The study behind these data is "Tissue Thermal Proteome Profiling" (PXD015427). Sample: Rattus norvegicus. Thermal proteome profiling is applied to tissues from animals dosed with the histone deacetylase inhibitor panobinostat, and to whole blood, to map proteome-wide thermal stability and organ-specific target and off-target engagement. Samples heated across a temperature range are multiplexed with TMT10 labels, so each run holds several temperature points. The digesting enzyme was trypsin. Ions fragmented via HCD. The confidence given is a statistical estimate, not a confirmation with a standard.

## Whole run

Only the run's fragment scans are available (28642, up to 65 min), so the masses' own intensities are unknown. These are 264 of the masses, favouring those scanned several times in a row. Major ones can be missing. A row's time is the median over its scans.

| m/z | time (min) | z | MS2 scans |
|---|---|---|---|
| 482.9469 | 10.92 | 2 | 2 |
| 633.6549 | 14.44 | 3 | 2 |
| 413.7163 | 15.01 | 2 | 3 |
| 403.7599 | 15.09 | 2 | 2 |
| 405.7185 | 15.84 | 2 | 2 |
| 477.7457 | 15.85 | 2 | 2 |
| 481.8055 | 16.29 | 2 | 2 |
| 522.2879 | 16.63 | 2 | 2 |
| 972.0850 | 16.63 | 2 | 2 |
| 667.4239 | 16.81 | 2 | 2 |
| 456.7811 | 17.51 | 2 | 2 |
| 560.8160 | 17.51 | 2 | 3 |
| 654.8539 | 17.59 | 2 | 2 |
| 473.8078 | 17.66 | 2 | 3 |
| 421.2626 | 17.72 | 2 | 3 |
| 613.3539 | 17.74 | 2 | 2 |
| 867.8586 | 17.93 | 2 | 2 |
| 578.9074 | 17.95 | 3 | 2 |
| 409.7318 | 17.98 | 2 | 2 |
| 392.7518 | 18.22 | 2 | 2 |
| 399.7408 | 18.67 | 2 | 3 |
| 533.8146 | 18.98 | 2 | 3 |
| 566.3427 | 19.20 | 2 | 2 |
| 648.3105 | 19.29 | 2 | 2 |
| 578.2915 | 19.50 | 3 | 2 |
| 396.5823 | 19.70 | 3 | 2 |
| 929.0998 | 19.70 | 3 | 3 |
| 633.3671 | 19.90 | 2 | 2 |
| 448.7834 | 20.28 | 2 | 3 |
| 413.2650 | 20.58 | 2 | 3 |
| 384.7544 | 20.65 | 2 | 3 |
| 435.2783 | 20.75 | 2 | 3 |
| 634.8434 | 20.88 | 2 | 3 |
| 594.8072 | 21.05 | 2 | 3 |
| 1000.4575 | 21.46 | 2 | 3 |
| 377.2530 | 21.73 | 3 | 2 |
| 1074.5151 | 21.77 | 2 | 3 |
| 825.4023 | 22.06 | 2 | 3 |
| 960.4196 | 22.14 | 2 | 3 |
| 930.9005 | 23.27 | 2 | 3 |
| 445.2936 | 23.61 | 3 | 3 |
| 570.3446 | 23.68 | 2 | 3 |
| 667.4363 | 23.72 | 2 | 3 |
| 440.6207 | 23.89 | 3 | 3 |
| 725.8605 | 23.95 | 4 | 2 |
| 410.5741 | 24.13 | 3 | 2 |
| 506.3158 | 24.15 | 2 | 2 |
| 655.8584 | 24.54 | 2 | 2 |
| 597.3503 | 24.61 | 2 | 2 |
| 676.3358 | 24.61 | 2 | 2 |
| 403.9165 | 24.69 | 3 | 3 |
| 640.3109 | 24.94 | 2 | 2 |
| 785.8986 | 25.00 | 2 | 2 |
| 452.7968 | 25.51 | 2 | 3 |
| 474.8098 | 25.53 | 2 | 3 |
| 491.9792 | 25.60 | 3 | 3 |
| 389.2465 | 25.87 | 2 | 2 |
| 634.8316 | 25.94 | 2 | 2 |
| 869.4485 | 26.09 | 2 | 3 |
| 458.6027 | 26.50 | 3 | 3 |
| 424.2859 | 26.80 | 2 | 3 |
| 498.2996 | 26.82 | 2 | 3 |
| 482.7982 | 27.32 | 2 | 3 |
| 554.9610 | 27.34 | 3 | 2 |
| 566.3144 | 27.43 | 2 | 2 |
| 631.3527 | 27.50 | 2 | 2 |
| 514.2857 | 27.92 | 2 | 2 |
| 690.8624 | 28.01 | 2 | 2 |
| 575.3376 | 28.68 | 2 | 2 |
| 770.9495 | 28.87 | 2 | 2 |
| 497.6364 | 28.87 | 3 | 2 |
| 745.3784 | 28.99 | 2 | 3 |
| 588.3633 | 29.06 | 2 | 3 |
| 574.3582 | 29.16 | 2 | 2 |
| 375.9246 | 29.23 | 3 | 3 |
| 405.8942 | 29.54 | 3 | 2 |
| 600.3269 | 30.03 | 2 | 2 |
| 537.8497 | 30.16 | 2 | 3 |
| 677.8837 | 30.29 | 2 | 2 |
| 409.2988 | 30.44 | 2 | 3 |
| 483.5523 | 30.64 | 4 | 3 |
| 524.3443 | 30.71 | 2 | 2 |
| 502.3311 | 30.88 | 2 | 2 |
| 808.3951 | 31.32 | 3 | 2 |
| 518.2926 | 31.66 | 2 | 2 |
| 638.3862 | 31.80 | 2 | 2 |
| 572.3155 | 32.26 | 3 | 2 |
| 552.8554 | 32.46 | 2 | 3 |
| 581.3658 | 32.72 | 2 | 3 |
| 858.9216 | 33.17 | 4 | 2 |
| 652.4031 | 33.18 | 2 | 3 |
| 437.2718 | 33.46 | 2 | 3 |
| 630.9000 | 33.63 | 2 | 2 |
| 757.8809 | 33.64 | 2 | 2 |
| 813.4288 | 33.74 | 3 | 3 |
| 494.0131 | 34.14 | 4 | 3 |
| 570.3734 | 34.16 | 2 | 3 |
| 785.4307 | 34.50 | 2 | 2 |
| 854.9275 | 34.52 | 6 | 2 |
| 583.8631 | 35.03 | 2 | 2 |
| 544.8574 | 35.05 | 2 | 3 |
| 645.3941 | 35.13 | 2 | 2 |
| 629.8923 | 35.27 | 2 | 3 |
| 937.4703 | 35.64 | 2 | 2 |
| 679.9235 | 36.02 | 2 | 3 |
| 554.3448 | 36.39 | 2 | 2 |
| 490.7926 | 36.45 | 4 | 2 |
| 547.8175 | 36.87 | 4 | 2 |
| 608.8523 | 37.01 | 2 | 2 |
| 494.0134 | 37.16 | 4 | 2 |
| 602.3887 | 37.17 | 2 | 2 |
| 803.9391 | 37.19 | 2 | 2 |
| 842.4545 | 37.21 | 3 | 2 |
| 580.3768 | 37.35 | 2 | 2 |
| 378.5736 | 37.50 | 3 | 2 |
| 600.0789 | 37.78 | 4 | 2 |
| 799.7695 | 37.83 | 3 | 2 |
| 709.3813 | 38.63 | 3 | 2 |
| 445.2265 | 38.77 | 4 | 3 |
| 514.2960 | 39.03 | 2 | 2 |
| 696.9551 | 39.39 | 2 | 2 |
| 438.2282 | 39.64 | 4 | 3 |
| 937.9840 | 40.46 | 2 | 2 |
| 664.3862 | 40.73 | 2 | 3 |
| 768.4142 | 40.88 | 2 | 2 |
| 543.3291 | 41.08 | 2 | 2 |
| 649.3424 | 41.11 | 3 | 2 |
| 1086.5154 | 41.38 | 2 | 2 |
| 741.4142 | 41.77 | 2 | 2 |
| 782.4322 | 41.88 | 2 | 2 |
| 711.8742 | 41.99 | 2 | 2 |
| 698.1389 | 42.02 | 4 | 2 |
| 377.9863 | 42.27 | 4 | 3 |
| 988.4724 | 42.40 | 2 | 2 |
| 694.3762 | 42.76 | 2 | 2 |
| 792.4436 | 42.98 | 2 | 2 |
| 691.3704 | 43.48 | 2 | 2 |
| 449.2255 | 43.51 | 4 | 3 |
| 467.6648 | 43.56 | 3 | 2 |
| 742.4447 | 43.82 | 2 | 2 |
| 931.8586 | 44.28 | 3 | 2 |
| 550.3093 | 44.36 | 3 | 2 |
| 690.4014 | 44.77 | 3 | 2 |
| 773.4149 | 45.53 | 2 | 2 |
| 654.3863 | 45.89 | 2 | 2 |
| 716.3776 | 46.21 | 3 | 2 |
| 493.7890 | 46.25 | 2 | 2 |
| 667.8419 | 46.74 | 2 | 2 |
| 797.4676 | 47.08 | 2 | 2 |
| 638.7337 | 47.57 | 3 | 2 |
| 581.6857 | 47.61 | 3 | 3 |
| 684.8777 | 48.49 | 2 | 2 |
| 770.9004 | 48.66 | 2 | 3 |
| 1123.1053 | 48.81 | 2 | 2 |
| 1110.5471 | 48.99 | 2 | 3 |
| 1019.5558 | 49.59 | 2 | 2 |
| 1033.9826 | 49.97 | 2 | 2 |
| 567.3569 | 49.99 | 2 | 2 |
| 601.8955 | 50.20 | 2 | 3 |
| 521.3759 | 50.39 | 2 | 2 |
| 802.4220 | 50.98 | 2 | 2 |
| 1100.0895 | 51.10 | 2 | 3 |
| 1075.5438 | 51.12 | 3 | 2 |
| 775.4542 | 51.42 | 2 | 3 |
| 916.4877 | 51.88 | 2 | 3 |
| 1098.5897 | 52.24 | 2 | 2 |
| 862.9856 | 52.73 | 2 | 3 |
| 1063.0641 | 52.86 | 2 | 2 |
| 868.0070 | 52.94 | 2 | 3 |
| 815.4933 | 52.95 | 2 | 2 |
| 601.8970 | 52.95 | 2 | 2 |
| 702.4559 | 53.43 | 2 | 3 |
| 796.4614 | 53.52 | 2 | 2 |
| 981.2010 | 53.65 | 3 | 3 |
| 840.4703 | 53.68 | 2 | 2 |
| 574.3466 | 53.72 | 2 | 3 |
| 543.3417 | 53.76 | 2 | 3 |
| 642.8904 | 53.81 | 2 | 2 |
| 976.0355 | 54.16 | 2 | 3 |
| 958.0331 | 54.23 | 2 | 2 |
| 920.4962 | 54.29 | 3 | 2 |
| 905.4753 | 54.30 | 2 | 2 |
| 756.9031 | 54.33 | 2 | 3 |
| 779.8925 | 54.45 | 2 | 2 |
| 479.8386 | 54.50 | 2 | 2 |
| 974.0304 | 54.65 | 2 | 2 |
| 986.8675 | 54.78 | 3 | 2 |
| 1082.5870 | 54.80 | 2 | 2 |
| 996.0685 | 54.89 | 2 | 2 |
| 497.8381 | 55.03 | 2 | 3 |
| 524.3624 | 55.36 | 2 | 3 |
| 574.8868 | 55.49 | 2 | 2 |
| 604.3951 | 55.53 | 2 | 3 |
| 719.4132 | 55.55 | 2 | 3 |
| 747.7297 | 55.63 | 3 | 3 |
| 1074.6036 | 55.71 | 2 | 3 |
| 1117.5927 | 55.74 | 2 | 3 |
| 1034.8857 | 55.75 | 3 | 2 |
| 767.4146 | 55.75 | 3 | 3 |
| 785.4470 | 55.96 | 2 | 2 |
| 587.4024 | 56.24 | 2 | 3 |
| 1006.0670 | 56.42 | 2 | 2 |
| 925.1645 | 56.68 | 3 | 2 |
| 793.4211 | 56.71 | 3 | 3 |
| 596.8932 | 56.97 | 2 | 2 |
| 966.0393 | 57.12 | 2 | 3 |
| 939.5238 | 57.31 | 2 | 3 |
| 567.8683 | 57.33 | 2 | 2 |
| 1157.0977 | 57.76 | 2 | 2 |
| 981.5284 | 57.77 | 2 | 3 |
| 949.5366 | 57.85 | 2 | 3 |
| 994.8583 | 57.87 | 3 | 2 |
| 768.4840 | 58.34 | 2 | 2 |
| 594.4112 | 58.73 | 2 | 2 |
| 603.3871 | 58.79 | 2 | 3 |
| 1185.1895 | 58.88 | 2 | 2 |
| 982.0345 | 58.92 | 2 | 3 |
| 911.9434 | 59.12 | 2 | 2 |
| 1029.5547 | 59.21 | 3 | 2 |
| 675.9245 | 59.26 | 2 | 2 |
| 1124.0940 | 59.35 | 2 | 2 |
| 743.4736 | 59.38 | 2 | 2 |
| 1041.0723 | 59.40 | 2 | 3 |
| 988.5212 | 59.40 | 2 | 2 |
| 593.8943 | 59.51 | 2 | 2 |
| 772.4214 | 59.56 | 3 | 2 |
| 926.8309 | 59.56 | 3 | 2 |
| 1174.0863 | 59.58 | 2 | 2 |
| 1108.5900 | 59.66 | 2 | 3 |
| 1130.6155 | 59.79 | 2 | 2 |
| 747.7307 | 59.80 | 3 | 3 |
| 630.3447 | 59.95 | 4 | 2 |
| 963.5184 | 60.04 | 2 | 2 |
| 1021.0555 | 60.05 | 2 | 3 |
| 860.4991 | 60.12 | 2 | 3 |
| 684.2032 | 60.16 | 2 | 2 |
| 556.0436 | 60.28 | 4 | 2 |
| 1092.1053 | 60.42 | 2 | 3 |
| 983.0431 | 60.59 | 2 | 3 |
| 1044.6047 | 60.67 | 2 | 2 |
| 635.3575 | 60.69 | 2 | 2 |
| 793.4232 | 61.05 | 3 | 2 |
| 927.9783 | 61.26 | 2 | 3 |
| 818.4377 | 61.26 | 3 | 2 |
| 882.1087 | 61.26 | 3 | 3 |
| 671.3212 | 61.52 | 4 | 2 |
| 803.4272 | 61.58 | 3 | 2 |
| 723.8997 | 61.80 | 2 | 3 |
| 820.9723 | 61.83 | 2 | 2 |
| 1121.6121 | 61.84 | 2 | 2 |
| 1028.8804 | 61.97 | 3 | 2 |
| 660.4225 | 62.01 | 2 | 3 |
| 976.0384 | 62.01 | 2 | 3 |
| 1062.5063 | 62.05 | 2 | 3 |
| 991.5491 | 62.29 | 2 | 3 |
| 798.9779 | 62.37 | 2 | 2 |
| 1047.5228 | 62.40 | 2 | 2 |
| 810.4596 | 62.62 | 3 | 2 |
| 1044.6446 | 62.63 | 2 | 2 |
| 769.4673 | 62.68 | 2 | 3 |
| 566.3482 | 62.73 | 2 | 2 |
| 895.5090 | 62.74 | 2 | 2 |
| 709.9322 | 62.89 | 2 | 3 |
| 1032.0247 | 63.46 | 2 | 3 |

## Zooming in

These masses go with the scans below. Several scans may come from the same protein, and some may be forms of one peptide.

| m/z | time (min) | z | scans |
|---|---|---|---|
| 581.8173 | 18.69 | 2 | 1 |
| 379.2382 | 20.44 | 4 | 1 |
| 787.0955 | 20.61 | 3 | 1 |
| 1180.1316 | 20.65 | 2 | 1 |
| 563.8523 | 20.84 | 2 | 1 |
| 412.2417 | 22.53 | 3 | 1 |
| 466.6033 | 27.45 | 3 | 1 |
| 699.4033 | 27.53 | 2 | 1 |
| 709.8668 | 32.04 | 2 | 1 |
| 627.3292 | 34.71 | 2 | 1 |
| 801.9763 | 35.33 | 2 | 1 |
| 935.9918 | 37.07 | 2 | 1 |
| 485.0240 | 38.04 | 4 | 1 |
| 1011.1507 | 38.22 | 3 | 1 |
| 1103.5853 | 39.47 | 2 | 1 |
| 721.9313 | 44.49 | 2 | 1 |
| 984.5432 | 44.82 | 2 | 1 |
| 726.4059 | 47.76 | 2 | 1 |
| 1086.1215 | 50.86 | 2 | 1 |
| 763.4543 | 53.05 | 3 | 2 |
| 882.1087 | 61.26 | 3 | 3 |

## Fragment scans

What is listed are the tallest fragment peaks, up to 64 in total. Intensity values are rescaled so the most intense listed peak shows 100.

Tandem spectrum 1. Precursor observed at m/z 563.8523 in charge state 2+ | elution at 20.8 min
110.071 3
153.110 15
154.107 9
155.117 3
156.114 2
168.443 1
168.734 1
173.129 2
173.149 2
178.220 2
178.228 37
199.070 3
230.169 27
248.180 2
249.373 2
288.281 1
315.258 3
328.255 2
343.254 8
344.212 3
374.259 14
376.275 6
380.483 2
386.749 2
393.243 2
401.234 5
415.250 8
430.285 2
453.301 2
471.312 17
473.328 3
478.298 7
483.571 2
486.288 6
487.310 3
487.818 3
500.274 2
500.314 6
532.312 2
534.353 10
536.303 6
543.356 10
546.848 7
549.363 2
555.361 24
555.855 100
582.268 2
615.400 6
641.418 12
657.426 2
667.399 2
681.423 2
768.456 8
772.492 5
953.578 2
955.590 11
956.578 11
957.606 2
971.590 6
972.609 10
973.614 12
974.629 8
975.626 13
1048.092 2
Candidate: not identified

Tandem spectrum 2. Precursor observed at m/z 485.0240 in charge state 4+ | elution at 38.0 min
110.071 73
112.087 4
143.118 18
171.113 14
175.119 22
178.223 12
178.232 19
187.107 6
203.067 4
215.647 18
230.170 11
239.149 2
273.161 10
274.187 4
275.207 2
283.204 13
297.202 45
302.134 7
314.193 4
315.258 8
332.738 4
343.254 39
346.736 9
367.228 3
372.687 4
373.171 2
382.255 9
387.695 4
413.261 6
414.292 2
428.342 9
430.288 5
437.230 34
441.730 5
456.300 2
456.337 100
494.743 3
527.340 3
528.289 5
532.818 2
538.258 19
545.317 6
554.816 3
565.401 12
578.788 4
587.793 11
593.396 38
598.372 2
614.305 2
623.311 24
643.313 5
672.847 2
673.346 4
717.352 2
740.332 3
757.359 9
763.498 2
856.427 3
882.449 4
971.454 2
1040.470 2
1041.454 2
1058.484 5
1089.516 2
Candidate: [TMT6plex]-LLHVAVSDVNDDVRR, 0.99
Protein: 26S proteasome non-ATPase regulatory subunit 1 (Psmd1, O88761)
Interpreted peaks:
110.071 → Imm-H
112.087 → Imm-R-NH3
143.118 → internal VA-CO
171.113 → internal VA
175.119 → y1
187.107 → internal VS
203.067 → internal SD
215.647 → y3^2+
230.170 → cleaved tag
273.161 → y4^2+
297.202 → b3^2+
302.134 → internal VSD
314.193 → y2-NH3
315.258 → a1
343.254 → b1
346.736 → b4^2+
373.171 → internal AVSD
382.255 → b5^2+
387.695 → y6^2+
413.261 → y3-NH3
428.342 → a2
430.288 → y3
437.230 → y7^2+
456.337 → b2
494.743 → y8^2+
528.289 → y4-NH3
532.818 → b8^2+
538.258 → y9^2+
545.317 → y4
565.401 → a3
578.788 → y10-H2O^2+
587.793 → y10^2+
593.396 → b3
614.305 → y11-H2O^2+
623.311 → y11^2+
643.313 → y5-NH3
672.847 → y12^2+
757.359 → y6-NH3
763.498 → b5
856.427 → y7-NH3
971.454 → y8-NH3
1058.484 → y9-NH3

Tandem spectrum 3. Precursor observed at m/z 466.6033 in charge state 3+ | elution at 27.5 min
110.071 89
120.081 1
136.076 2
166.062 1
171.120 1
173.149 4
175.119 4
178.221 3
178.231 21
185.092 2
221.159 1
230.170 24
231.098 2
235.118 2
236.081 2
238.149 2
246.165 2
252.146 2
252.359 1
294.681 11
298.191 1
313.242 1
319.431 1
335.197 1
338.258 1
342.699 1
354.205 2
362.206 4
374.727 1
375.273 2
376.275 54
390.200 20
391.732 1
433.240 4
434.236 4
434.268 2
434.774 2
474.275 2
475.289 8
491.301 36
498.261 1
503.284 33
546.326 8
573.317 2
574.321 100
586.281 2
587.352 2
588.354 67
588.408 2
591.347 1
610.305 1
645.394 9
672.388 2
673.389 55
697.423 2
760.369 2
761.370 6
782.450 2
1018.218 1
Candidate: [TMT6plex]-C[Carbamidomethyl]LAVHPDK[TMT6plex], 0.99
Protein: Echinoderm microtubule-associated protein-like 4 (Eml4, A0A0G2K2Z0)
Interpreted peaks:
110.071 → Imm-H
230.170 → cleaved tag
235.118 → internal HP
294.681 → y3^2+
354.205 → y4-H2O^2+
362.206 → a1
376.275 → y1
390.200 → b1
474.275 → y2-NH3
475.289 → a2
491.301 → y2
503.284 → b2
546.326 → a3
574.321 → b3
588.354 → y3
645.394 → a4
673.389 → b4

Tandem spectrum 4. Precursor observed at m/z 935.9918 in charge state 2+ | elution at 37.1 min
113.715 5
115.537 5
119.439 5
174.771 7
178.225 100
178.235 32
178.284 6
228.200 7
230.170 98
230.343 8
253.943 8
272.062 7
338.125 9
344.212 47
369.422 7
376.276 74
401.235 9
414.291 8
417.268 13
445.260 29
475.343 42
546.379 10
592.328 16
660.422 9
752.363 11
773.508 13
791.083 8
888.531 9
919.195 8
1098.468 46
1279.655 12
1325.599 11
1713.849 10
Candidate: [TMT6plex]-NTFC[Carbamidomethyl]SGSDLNAVK[TMT6plex], 0.99
Protein: Ethylmalonyl-CoA decarboxylase (Echdc1, Q6AYG5)
Interpreted peaks:
230.170 → cleaved tag
344.212 → b1
376.276 → y1
417.268 → a2
445.260 → b2
475.343 → y2
546.379 → y3
592.328 → b3
660.422 → y4
752.363 → b4
773.508 → y5
888.531 → y6
1098.468 → b8
1279.655 → y10
1325.599 → b10

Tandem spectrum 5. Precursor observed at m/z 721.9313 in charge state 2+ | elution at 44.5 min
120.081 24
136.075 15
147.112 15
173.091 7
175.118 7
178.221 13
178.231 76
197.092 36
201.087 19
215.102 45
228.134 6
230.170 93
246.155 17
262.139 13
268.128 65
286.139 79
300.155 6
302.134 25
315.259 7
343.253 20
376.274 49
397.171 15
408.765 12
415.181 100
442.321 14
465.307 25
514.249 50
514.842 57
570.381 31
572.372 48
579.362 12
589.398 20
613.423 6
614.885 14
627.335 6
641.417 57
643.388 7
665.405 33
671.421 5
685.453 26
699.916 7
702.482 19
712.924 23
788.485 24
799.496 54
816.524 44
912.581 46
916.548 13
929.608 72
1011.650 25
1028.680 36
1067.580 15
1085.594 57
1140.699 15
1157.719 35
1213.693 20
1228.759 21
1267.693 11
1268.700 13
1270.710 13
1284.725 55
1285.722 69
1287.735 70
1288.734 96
Candidate: [Acetyl]-ATAEVLNIGRK[TMT6plex], 0.99
Protein: Bifunctional phosphoribosylaminoimidazole carboxylase/phosphoribosylaminoimidazole succinocarboxamide synthetase (Paics, P51583)
Interpreted peaks:
173.091 → internal TA
197.092 → b2-H2O
201.087 → internal AE
215.102 → b2
228.134 → internal LN
230.170 → cleaved tag
268.128 → b3-H2O
286.139 → b3
300.155 → internal AEV
302.134 → internal TAE
376.274 → y1
397.171 → b4-H2O
408.765 → y5^2+
415.181 → b4
465.307 → y6^2+
514.249 → b5
514.842 → y7^2+
572.372 → y3-NH3
579.362 → y8^2+
589.398 → y3
614.885 → y9^2+
627.335 → b6
665.405 → y10^2+
685.453 → y4-NH3
702.482 → y4
712.924 → parent-H2O^2+
799.496 → y5-NH3
816.524 → y5
912.581 → y6-NH3
929.608 → y6
1011.650 → y7-NH3
1028.680 → y7
1067.580 → b10
1140.699 → y8-NH3
1157.719 → y8
1228.759 → y9

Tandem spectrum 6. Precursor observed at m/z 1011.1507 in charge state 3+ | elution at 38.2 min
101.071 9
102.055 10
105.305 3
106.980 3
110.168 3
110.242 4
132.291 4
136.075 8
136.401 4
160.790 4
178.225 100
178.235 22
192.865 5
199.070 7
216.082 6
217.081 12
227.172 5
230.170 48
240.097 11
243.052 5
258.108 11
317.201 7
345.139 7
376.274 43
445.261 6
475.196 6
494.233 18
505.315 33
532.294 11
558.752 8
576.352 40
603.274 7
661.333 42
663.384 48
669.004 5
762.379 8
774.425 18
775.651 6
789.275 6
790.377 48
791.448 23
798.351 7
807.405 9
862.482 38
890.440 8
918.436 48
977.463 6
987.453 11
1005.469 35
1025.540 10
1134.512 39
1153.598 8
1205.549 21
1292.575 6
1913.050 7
Candidate: [TMT6plex]-SQSEEQSEASSEQLEQYAQSAEK[TMT6plex], 0.99
Protein: Family with sequence similarity 169, member A (Fam169a, A0A8I6G2A6)
Interpreted peaks:
101.071 → Imm-Q
102.055 → Imm-E
136.075 → Imm-Y
199.070 → internal SE-H2O
217.081 → internal SE
230.170 → cleaved tag
240.097 → internal EQ-H2O
258.108 → internal EQ
317.201 → b1
345.139 → internal QSE
376.274 → y1
445.261 → b2
505.315 → y2
532.294 → b3
576.352 → y3
661.333 → b4
663.384 → y4
762.379 → a5
774.425 → y5-NH3
790.377 → b5
791.448 → y5
862.482 → y6
890.440 → a6
918.436 → b6
987.453 → b7-H2O
1005.469 → b7
1025.540 → y7
1134.512 → b8
1153.598 → y8
1205.549 → b9
1292.575 → b10

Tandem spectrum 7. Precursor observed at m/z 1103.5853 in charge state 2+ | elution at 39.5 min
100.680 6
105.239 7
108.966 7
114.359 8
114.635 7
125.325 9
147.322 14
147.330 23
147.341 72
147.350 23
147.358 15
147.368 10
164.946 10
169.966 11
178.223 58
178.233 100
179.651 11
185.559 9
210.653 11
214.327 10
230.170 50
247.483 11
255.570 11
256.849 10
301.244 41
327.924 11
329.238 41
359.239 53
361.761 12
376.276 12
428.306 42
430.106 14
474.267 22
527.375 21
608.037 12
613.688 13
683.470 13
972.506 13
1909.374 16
Candidate: [TMT6plex]-VVVLM[Oxidation]GSTSDLGHC[Carbamidomethyl]EK[TMT6plex], 0.90
Protein: Bifunctional phosphoribosylaminoimidazole carboxylase/phosphoribosylaminoimidazole succinocarboxamide synthetase (Paics, P51583)
Interpreted peaks:
230.170 → cleaved tag
301.244 → a1
329.238 → b1
376.276 → y1
428.306 → b2
527.375 → b3
972.506 → y6

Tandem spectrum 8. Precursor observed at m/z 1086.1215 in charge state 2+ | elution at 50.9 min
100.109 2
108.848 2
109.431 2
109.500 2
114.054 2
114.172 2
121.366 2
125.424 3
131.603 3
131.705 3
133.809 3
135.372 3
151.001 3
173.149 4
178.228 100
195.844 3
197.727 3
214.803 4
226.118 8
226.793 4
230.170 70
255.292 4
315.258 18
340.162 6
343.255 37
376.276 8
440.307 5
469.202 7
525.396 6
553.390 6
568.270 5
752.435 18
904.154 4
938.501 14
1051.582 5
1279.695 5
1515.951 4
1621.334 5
Candidate: [TMT6plex]-LPLPQNEVIADTSSTK[TMT6plex], 0.99
Protein: Echinoderm microtubule-associated protein-like 4 (Eml4, A0A0G2K2Z0)
Interpreted peaks:
230.170 → cleaved tag
315.258 → a1
340.162 → internal PQN
343.255 → b1
376.276 → y1
440.307 → b2
469.202 → internal PQNE
525.396 → a3
553.390 → b3
568.270 → internal PQNEV
752.435 → y5
938.501 → y7
1051.582 → y8
1279.695 → y10

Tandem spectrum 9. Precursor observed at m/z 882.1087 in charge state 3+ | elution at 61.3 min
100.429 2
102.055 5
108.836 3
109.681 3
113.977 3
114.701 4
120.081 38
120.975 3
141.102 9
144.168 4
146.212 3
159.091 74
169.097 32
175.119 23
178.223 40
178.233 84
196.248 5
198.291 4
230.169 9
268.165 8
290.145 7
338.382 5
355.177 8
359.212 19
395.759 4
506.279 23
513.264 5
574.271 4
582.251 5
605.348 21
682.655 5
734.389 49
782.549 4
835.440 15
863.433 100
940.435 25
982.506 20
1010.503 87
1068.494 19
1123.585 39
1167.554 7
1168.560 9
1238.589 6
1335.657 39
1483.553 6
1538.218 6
Candidate: [TMT6plex]-EFVEEFIWPAVQSSALYEDR, 0.99
Protein: Argininosuccinate synthase (Ass1, P09034)
Interpreted peaks:
102.055 → Imm-E
120.081 → Imm-F
141.102 → internal PA-CO
159.091 → Imm-W
169.097 → internal PA
175.119 → y1
230.169 → cleaved tag
268.165 → internal PAV
290.145 → y2
355.177 → internal WPA
359.212 → b1
506.279 → b2
582.251 → y4
605.348 → b3
734.389 → b4
835.440 → a5
863.433 → b5
940.435 → y8
982.506 → a6
1010.503 → b6
1068.494 → y9
1123.585 → b7
1167.554 → y10
1168.560 → y10 isotope
1238.589 → y11
1335.657 → y12

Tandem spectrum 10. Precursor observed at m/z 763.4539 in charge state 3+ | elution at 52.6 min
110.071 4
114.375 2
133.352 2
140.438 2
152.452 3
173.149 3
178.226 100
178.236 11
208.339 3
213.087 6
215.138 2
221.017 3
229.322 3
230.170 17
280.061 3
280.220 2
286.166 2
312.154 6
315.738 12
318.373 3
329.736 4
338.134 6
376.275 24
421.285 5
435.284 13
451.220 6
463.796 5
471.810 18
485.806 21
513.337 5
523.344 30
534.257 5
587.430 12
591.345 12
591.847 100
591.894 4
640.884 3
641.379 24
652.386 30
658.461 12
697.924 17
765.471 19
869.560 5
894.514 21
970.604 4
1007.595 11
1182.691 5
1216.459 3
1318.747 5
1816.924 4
Candidate: [TMT6plex]-K[TMT6plex]APNTPDVLEIEFK[TMT6plex], 0.99
Protein: Argininosuccinate synthase (Ass1, P09034)
Interpreted peaks:
213.087 → internal PD
230.170 → cleaved tag
312.154 → internal PDV
329.736 → b2^2+
376.275 → y1
435.284 → b4^2+
485.806 → b5^2+
523.344 → y2
587.430 → b1
591.847 → b7^2+
641.379 → b8^2+
652.386 → y3
658.461 → b2
697.924 → b9^2+
765.471 → y4
869.560 → b4
894.514 → y5
970.604 → b5
1007.595 → y6
1182.691 → b7
1318.747 → y9

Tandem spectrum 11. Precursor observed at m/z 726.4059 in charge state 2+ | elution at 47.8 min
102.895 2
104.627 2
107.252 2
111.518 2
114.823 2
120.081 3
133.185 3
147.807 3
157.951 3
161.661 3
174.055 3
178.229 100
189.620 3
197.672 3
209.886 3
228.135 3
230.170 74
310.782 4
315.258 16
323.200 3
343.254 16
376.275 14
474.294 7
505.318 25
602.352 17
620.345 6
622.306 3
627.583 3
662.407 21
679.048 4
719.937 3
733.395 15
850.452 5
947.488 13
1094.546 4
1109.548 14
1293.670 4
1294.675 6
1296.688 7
Candidate: [TMT6plex]-IMQMVDEK[TMT6plex], 0.99
Protein: Acid ceramidase (Asah1, Q6P7S1)
Interpreted peaks:
230.170 → cleaved tag
315.258 → a1
343.254 → b1
376.275 → y1
474.294 → b2
505.318 → y2
602.352 → b3
620.345 → y3
733.395 → b4
850.452 → y5
947.488 → b6
1109.548 → y7

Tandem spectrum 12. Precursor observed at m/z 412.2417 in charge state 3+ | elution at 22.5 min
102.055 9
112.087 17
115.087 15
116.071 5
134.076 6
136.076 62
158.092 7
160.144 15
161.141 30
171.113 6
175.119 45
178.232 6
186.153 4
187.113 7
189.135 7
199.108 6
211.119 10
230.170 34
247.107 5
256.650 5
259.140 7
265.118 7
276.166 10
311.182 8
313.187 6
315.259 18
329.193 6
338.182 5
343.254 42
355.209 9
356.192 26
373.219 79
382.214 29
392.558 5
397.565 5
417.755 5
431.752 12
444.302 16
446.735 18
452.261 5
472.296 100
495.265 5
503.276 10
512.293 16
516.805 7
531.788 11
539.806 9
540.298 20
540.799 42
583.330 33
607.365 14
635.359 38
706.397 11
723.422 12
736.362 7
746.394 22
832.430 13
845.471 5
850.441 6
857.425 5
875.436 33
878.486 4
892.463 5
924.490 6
Candidate: [TMT6plex]-IEYARPTR, 0.99
Protein: Heterogeneous nuclear ribonucleoprotein L-like (Hnrnpll, A0ABK0M262)
Interpreted peaks:
102.055 → Imm-E
112.087 → Imm-R-NH3
136.076 → Imm-Y
158.092 → y1-NH3
171.113 → internal PT-CO
175.119 → y1
187.113 → y3^2+
199.108 → internal PT
230.170 → cleaved tag
256.650 → y4-NH3^2+
259.140 → y2-NH3
276.166 → y2
315.259 → a1
343.254 → b1
355.209 → y3-H2O
356.192 → y3-NH3
373.219 → y3
382.214 → y6^2+
431.752 → b5^2+
444.302 → a2
446.735 → y7^2+
472.296 → b2
512.293 → y4-NH3
583.330 → y5-NH3
607.365 → a3
635.359 → b3
706.397 → b4
746.394 → y6-NH3
845.471 → b5-NH3
875.436 → y7-NH3
892.463 → y7

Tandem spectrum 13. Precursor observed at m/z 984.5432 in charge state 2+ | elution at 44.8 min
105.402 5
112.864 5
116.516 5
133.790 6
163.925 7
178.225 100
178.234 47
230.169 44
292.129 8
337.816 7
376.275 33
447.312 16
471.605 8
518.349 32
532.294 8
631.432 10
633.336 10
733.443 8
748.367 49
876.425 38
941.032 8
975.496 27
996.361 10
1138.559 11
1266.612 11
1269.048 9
Candidate: [TMT6plex]-NSTTDQVYQAIAAK[TMT6plex], 0.99
Protein: Sorting nexin-27 (Snx27, Q8K4V4)
Interpreted peaks:
230.169 → cleaved tag
292.129 → internal YQ
376.275 → y1
447.312 → y2
518.349 → y3
532.294 → b3
631.432 → y4
633.336 → b4
748.367 → b5
876.425 → b6
975.496 → b7
1138.559 → b8
1266.612 → b9

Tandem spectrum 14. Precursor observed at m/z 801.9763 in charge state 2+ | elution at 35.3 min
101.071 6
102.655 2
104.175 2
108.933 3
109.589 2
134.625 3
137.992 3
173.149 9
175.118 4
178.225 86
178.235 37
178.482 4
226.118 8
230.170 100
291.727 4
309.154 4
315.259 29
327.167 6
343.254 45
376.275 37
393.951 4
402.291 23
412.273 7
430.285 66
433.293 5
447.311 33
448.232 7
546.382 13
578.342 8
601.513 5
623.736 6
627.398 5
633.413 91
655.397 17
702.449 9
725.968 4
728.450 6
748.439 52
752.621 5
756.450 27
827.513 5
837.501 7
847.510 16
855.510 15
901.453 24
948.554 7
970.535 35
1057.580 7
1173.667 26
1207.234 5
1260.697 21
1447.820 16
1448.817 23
Candidate: [TMT6plex]-LSPQTVN[Deamidated]SVAK[TMT6plex], 0.99
Protein: Sorcin (Sri, A0ABK0LNI2)
Interpreted peaks:
101.071 → Imm-Q
226.118 → internal PQ
230.170 → cleaved tag
309.154 → internal PQT-H2O
315.259 → a1
327.167 → internal PQT
343.254 → b1
376.275 → y1
402.291 → a2
412.273 → b2-H2O
430.285 → b2
447.311 → y2
546.382 → y3
627.398 → a4
633.413 → y4
655.397 → b4
728.450 → a5
748.439 → y5
756.450 → b5
827.513 → a6
837.501 → b6-H2O
847.510 → y6
855.510 → b6
948.554 → y7
970.535 → b7
1057.580 → b8
1173.667 → y9
1260.697 → y10

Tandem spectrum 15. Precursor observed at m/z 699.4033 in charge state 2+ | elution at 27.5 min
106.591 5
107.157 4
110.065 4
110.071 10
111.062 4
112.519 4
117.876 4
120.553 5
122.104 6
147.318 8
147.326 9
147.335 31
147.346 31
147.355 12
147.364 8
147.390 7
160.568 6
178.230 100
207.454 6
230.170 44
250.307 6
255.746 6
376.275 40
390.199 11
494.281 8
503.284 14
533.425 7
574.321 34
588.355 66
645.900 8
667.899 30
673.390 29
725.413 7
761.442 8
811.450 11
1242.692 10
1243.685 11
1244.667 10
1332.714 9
The same neutral mass as scan 3, in a different charge state and at about the same time. The peaks in common include scan 3's b1, b2, b3, b4, y1 and y3.
Candidate: [TMT6plex]-C[Carbamidomethyl]LAVHPDK[TMT6plex], 0.98
Protein: Echinoderm microtubule-associated protein-like 4 (Eml4, A0A0G2K2Z0)
Interpreted peaks:
110.071 → Imm-H
230.170 → cleaved tag
376.275 → y1
390.199 → b1
503.284 → b2
574.321 → b3
588.355 → y3
673.390 → b4
725.413 → y4

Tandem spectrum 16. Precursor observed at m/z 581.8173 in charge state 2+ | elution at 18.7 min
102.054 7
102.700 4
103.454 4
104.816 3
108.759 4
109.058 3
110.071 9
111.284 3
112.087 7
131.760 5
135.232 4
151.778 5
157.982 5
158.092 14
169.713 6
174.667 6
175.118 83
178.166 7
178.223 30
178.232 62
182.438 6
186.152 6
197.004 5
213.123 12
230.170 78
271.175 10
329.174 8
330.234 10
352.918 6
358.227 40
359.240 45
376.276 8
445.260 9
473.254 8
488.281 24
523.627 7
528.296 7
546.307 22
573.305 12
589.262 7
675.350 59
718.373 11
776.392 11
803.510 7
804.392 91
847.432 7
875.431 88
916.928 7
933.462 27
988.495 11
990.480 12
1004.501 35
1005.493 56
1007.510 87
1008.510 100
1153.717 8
Candidate: [TMT6plex]-QSTEEAIR, 0.99
Protein: Iduronate 2-sulfatase (Ids, F1LLW8)
Interpreted peaks:
102.054 → Imm-E
112.087 → Imm-R-NH3
158.092 → y1-NH3
175.118 → y1
230.170 → cleaved tag
271.175 → y2-NH3
330.234 → a1
358.227 → b1
359.240 → y3
445.260 → b2
488.281 → y4
528.296 → b3-H2O
546.307 → b3
573.305 → parent-NH3^2+
675.350 → b4
718.373 → y6
776.392 → a5
804.392 → b5
847.432 → a6
875.431 → b6

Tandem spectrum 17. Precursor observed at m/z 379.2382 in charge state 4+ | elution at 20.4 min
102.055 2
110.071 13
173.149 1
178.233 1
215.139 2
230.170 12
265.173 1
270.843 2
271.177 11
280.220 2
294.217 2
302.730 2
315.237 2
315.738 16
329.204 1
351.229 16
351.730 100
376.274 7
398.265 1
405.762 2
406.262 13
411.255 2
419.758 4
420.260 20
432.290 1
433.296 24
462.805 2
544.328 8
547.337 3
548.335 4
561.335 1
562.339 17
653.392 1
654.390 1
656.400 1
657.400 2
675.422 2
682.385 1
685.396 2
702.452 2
Candidate: [TMT6plex]-K[TMT6plex]N[Deamidated]HLEGK[TMT6plex], 0.99
Protein: Bifunctional phosphoribosylaminoimidazole carboxylase/phosphoribosylaminoimidazole succinocarboxamide synthetase (Paics, P51583)
Interpreted peaks:
102.055 → Imm-E
110.071 → Imm-H
230.170 → cleaved tag
294.217 → b1^2+
351.730 → b2^2+
376.274 → y1
411.255 → b3-H2O^2+
420.260 → b3^2+
433.296 → y2
544.328 → y3-H2O
562.339 → y3
675.422 → y4
702.452 → b2

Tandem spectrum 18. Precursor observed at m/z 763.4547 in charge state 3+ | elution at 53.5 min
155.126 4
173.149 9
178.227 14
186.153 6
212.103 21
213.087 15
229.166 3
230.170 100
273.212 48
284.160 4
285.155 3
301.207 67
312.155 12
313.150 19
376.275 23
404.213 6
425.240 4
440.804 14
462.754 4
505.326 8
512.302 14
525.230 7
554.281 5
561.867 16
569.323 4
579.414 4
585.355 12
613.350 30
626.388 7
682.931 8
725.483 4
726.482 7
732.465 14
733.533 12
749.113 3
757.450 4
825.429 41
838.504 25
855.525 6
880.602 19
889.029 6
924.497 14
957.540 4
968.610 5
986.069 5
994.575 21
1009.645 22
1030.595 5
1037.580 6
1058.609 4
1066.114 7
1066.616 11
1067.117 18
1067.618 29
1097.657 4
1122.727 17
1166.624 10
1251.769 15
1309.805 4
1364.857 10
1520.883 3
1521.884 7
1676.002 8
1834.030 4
Candidate: [TMT6plex]-APNTPDVLEIEFK[TMT6plex]K[TMT6plex], 0.99
Protein: Argininosuccinate synthase (Ass1, P09034)
Interpreted peaks:
212.103 → internal PN
213.087 → internal PD
230.170 → cleaved tag
273.212 → a1
301.207 → b1
312.155 → internal PDV
313.150 → internal PNT
376.275 → y1
425.240 → internal PDVL
440.804 → y3^2+
505.326 → y4^2+
512.302 → b3
525.230 → internal PNTPD
554.281 → internal PDVLE
561.867 → y5^2+
585.355 → a4
613.350 → b4
626.388 → y6^2+
682.931 → y7^2+
732.465 → y8^2+
733.533 → y2
757.450 → parent-H2O^3+
825.429 → b6
838.504 → y10^2+
880.602 → y3
889.029 → y11^2+
924.497 → b7
986.069 → y13-NH3^2+
994.575 → y13^2+
1009.645 → y4
1037.580 → b8
1122.727 → y5
1166.624 → b9
1251.769 → y6
1364.857 → y7
1676.002 → y10

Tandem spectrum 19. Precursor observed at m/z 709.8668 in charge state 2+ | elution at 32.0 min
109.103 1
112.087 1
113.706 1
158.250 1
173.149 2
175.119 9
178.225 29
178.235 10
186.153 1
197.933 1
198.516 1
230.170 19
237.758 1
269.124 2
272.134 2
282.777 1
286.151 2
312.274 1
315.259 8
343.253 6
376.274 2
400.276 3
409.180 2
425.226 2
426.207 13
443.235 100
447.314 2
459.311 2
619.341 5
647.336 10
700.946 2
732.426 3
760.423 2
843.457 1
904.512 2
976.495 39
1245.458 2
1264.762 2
Candidate: [TMT6plex]-LGSC[Carbamidomethyl]ITDPGNR, 0.99
Protein: Gametogenetin-binding protein 2 (Ggnbp2, Q6GVH5)
Interpreted peaks:
112.087 → Imm-R-NH3
175.119 → y1
230.170 → cleaved tag
269.124 → internal PGN
272.134 → y2-NH3
315.259 → a1
343.253 → b1
400.276 → b2
425.226 → y4-H2O
426.207 → y4-NH3
443.235 → y4
459.311 → a3
619.341 → a4
647.336 → b4
732.426 → a5
760.423 → b5
843.457 → b6-H2O
976.495 → b7

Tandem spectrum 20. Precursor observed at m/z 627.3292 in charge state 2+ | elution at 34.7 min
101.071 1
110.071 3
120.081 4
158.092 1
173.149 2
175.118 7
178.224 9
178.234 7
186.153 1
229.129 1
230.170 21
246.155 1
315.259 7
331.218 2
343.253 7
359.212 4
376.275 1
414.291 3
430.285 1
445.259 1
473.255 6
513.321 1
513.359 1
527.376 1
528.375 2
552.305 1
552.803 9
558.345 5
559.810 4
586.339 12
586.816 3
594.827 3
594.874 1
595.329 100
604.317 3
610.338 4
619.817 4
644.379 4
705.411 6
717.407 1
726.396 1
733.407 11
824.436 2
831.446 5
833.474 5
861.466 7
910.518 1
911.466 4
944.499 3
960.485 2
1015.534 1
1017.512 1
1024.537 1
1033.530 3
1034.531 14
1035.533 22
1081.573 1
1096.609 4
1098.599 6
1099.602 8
Candidate: [TMT6plex]-ENIFQM[Oxidation]AR, 0.99
Protein: Sorting nexin-27 (Snx27, Q8K4V4)
Interpreted peaks:
101.071 → Imm-Q
120.081 → Imm-F
158.092 → y1-NH3
175.118 → y1
229.129 → y2-NH3
230.170 → cleaved tag
246.155 → y2
331.218 → a1
359.212 → b1
445.259 → a2
473.255 → b2
558.345 → a3
586.339 → b3
595.329 → parent-CH4SO^2+
604.317 → y5-CH4SO
705.411 → a4
717.407 → y6-CH4SO
733.407 → b4
831.446 → y7-CH4SO
833.474 → a5
861.466 → b5
944.499 → b6-CH4SO
1015.534 → b7-CH4SO

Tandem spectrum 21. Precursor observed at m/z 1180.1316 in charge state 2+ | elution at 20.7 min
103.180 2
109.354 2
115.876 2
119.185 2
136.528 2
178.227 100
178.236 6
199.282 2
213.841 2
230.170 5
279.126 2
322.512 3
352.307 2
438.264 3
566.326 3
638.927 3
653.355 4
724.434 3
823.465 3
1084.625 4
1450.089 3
Candidate: [TMT6plex]-AHQSVAATGSPSSTQSAVSK[TMT6plex], 0.60; or another sequence or form, 0.40
Protein: NADH dehydrogenase [ubiquinone] iron-sulfur protein 7, mitochondrial (Ndufs7, A6K8N6), if the peptide is right
Interpreted peaks:
230.170 → cleaved tag
438.264 → b2
566.326 → b3
653.355 → b4
823.465 → b6

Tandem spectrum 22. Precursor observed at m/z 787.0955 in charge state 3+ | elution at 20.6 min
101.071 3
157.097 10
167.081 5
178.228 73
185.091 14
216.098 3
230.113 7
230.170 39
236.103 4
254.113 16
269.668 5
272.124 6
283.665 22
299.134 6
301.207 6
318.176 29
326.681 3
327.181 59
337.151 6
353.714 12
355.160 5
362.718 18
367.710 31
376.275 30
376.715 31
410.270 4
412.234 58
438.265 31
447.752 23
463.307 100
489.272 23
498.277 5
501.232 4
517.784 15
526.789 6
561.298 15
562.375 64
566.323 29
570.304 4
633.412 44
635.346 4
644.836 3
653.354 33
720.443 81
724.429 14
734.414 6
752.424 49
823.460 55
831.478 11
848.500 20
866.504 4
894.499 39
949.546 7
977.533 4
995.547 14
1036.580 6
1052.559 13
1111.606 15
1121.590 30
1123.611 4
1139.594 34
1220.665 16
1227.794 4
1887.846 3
Candidate: [TMT6plex]-AHQSVAATGSPSSTQSAVSK[TMT6plex], 0.99
Protein: NADH dehydrogenase [ubiquinone] iron-sulfur protein 7, mitochondrial (Ndufs7, A6K8N6)
Interpreted peaks:
101.071 → Imm-Q
157.097 → internal SP-CO
167.081 → internal SP-H2O
185.091 → internal SP
216.098 → internal QS
230.113 → internal TQ
230.170 → cleaved tag
254.113 → internal SPS-H2O
272.124 → internal SPS
283.665 → b3^2+
301.207 → b1
318.176 → b4-H2O^2+
327.181 → b4^2+
367.710 → b5-H2O^2+
376.275 → y1
376.715 → b5^2+
410.270 → a2
412.234 → b6^2+
438.265 → b2
447.752 → b7^2+
463.307 → y2
489.272 → b8-H2O^2+
498.277 → b8^2+
501.232 → internal PSSTQ
517.784 → b9-H2O^2+
526.789 → b9^2+
561.298 → b10-H2O^2+
562.375 → y3
566.323 → b3
570.304 → b10^2+
633.412 → y4
635.346 → b4-H2O
653.354 → b4
720.443 → y5
724.429 → a5
734.414 → b5-H2O
752.424 → b5
823.460 → b6
831.478 → y6-NH3
848.500 → y6
866.504 → a7
894.499 → b7
949.546 → y7
977.533 → b8-H2O
995.547 → b8
1036.580 → y8
1052.559 → b9
1111.606 → a10
1121.590 → b10-H2O
1123.611 → y9
1139.594 → b10
1220.665 → y10

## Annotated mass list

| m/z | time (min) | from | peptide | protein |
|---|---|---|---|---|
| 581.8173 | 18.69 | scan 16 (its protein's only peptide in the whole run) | [TMT6plex]-QSTEEAIR | Ids (rests on one peptide) |
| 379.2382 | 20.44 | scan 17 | [TMT6plex]-K[TMT6plex]N[Deamidated]HLEGK[TMT6plex] | Paics |
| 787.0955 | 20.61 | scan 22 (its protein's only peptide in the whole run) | [TMT6plex]-AHQSVAATGSPSSTQSAVSK[TMT6plex] | Ndufs7 (rests on one peptide) |
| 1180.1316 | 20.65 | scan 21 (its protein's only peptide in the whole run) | [TMT6plex]-AHQSVAATGSPSSTQSAVSK[TMT6plex] (uncertain) | Ndufs7, if the peptide is right (rests on one peptide) |
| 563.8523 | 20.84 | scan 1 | unlabelled | - |
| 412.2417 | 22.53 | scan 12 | [TMT6plex]-IEYARPTR | Hnrnpll |
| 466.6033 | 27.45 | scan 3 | [TMT6plex]-C[Carbamidomethyl]LAVHPDK[TMT6plex] | Eml4 |
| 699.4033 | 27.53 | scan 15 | [TMT6plex]-C[Carbamidomethyl]LAVHPDK[TMT6plex] | Eml4 |
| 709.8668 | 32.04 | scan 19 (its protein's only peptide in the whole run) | [TMT6plex]-LGSC[Carbamidomethyl]ITDPGNR | Ggnbp2 (rests on one peptide) |
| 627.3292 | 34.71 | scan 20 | [TMT6plex]-ENIFQM[Oxidation]AR | Snx27 |
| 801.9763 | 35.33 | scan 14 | [TMT6plex]-LSPQTVN[Deamidated]SVAK[TMT6plex] | Sri |
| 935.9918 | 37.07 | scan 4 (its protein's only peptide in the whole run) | [TMT6plex]-NTFC[Carbamidomethyl]SGSDLNAVK[TMT6plex] | Echdc1 (rests on one peptide) |
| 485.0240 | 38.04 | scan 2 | [TMT6plex]-LLHVAVSDVNDDVRR | Psmd1 |
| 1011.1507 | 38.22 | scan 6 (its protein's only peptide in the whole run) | [TMT6plex]-SQSEEQSEASSEQLEQYAQSAEK[TMT6plex] | Fam169a (rests on one peptide) |
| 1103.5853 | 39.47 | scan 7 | [TMT6plex]-VVVLM[Oxidation]GSTSDLGHC[Carbamidomethyl]EK[TMT6plex] | Paics |
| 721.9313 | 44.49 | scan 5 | [Acetyl]-ATAEVLNIGRK[TMT6plex] | Paics |
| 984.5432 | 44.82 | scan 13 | [TMT6plex]-NSTTDQVYQAIAAK[TMT6plex] | Snx27 |
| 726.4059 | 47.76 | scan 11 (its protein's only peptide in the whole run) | [TMT6plex]-IMQMVDEK[TMT6plex] | Asah1 (rests on one peptide) |
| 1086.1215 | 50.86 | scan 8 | [TMT6plex]-LPLPQNEVIADTSSTK[TMT6plex] | Eml4 |
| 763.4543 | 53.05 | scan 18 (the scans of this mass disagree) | [TMT6plex]-APNTPDVLEIEFK[TMT6plex]K[TMT6plex] | Ass1 |
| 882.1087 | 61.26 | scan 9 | [TMT6plex]-EFVEEFIWPAVQSSALYEDR | Ass1 |

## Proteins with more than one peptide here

- Scans 3, 8 and 15: 2 peptides of Echinoderm microtubule-associated protein-like 4 (Eml4, A0A0G2K2Z0). These scans cover residues 325-332 and 879-894 of its 979 residues.
- Scans 5, 7 and 17: 3 peptides of Bifunctional phosphoribosylaminoimidazole carboxylase/phosphoribosylaminoimidazole succinocarboxamide synthetase (Paics, P51583). These scans cover residues 2-12, 47-53 and 268-283 of its 425 residues.
- Scans 9, 10 and 18: 3 peptides of Argininosuccinate synthase (Ass1, P09034). These scans cover residues 67-86 and 215-229 of its 412 residues.
- Scans 13 and 20: 2 peptides of Sorting nexin-27 (Snx27, Q8K4V4). These scans cover residues 292-305 and 524-531 of its 539 residues.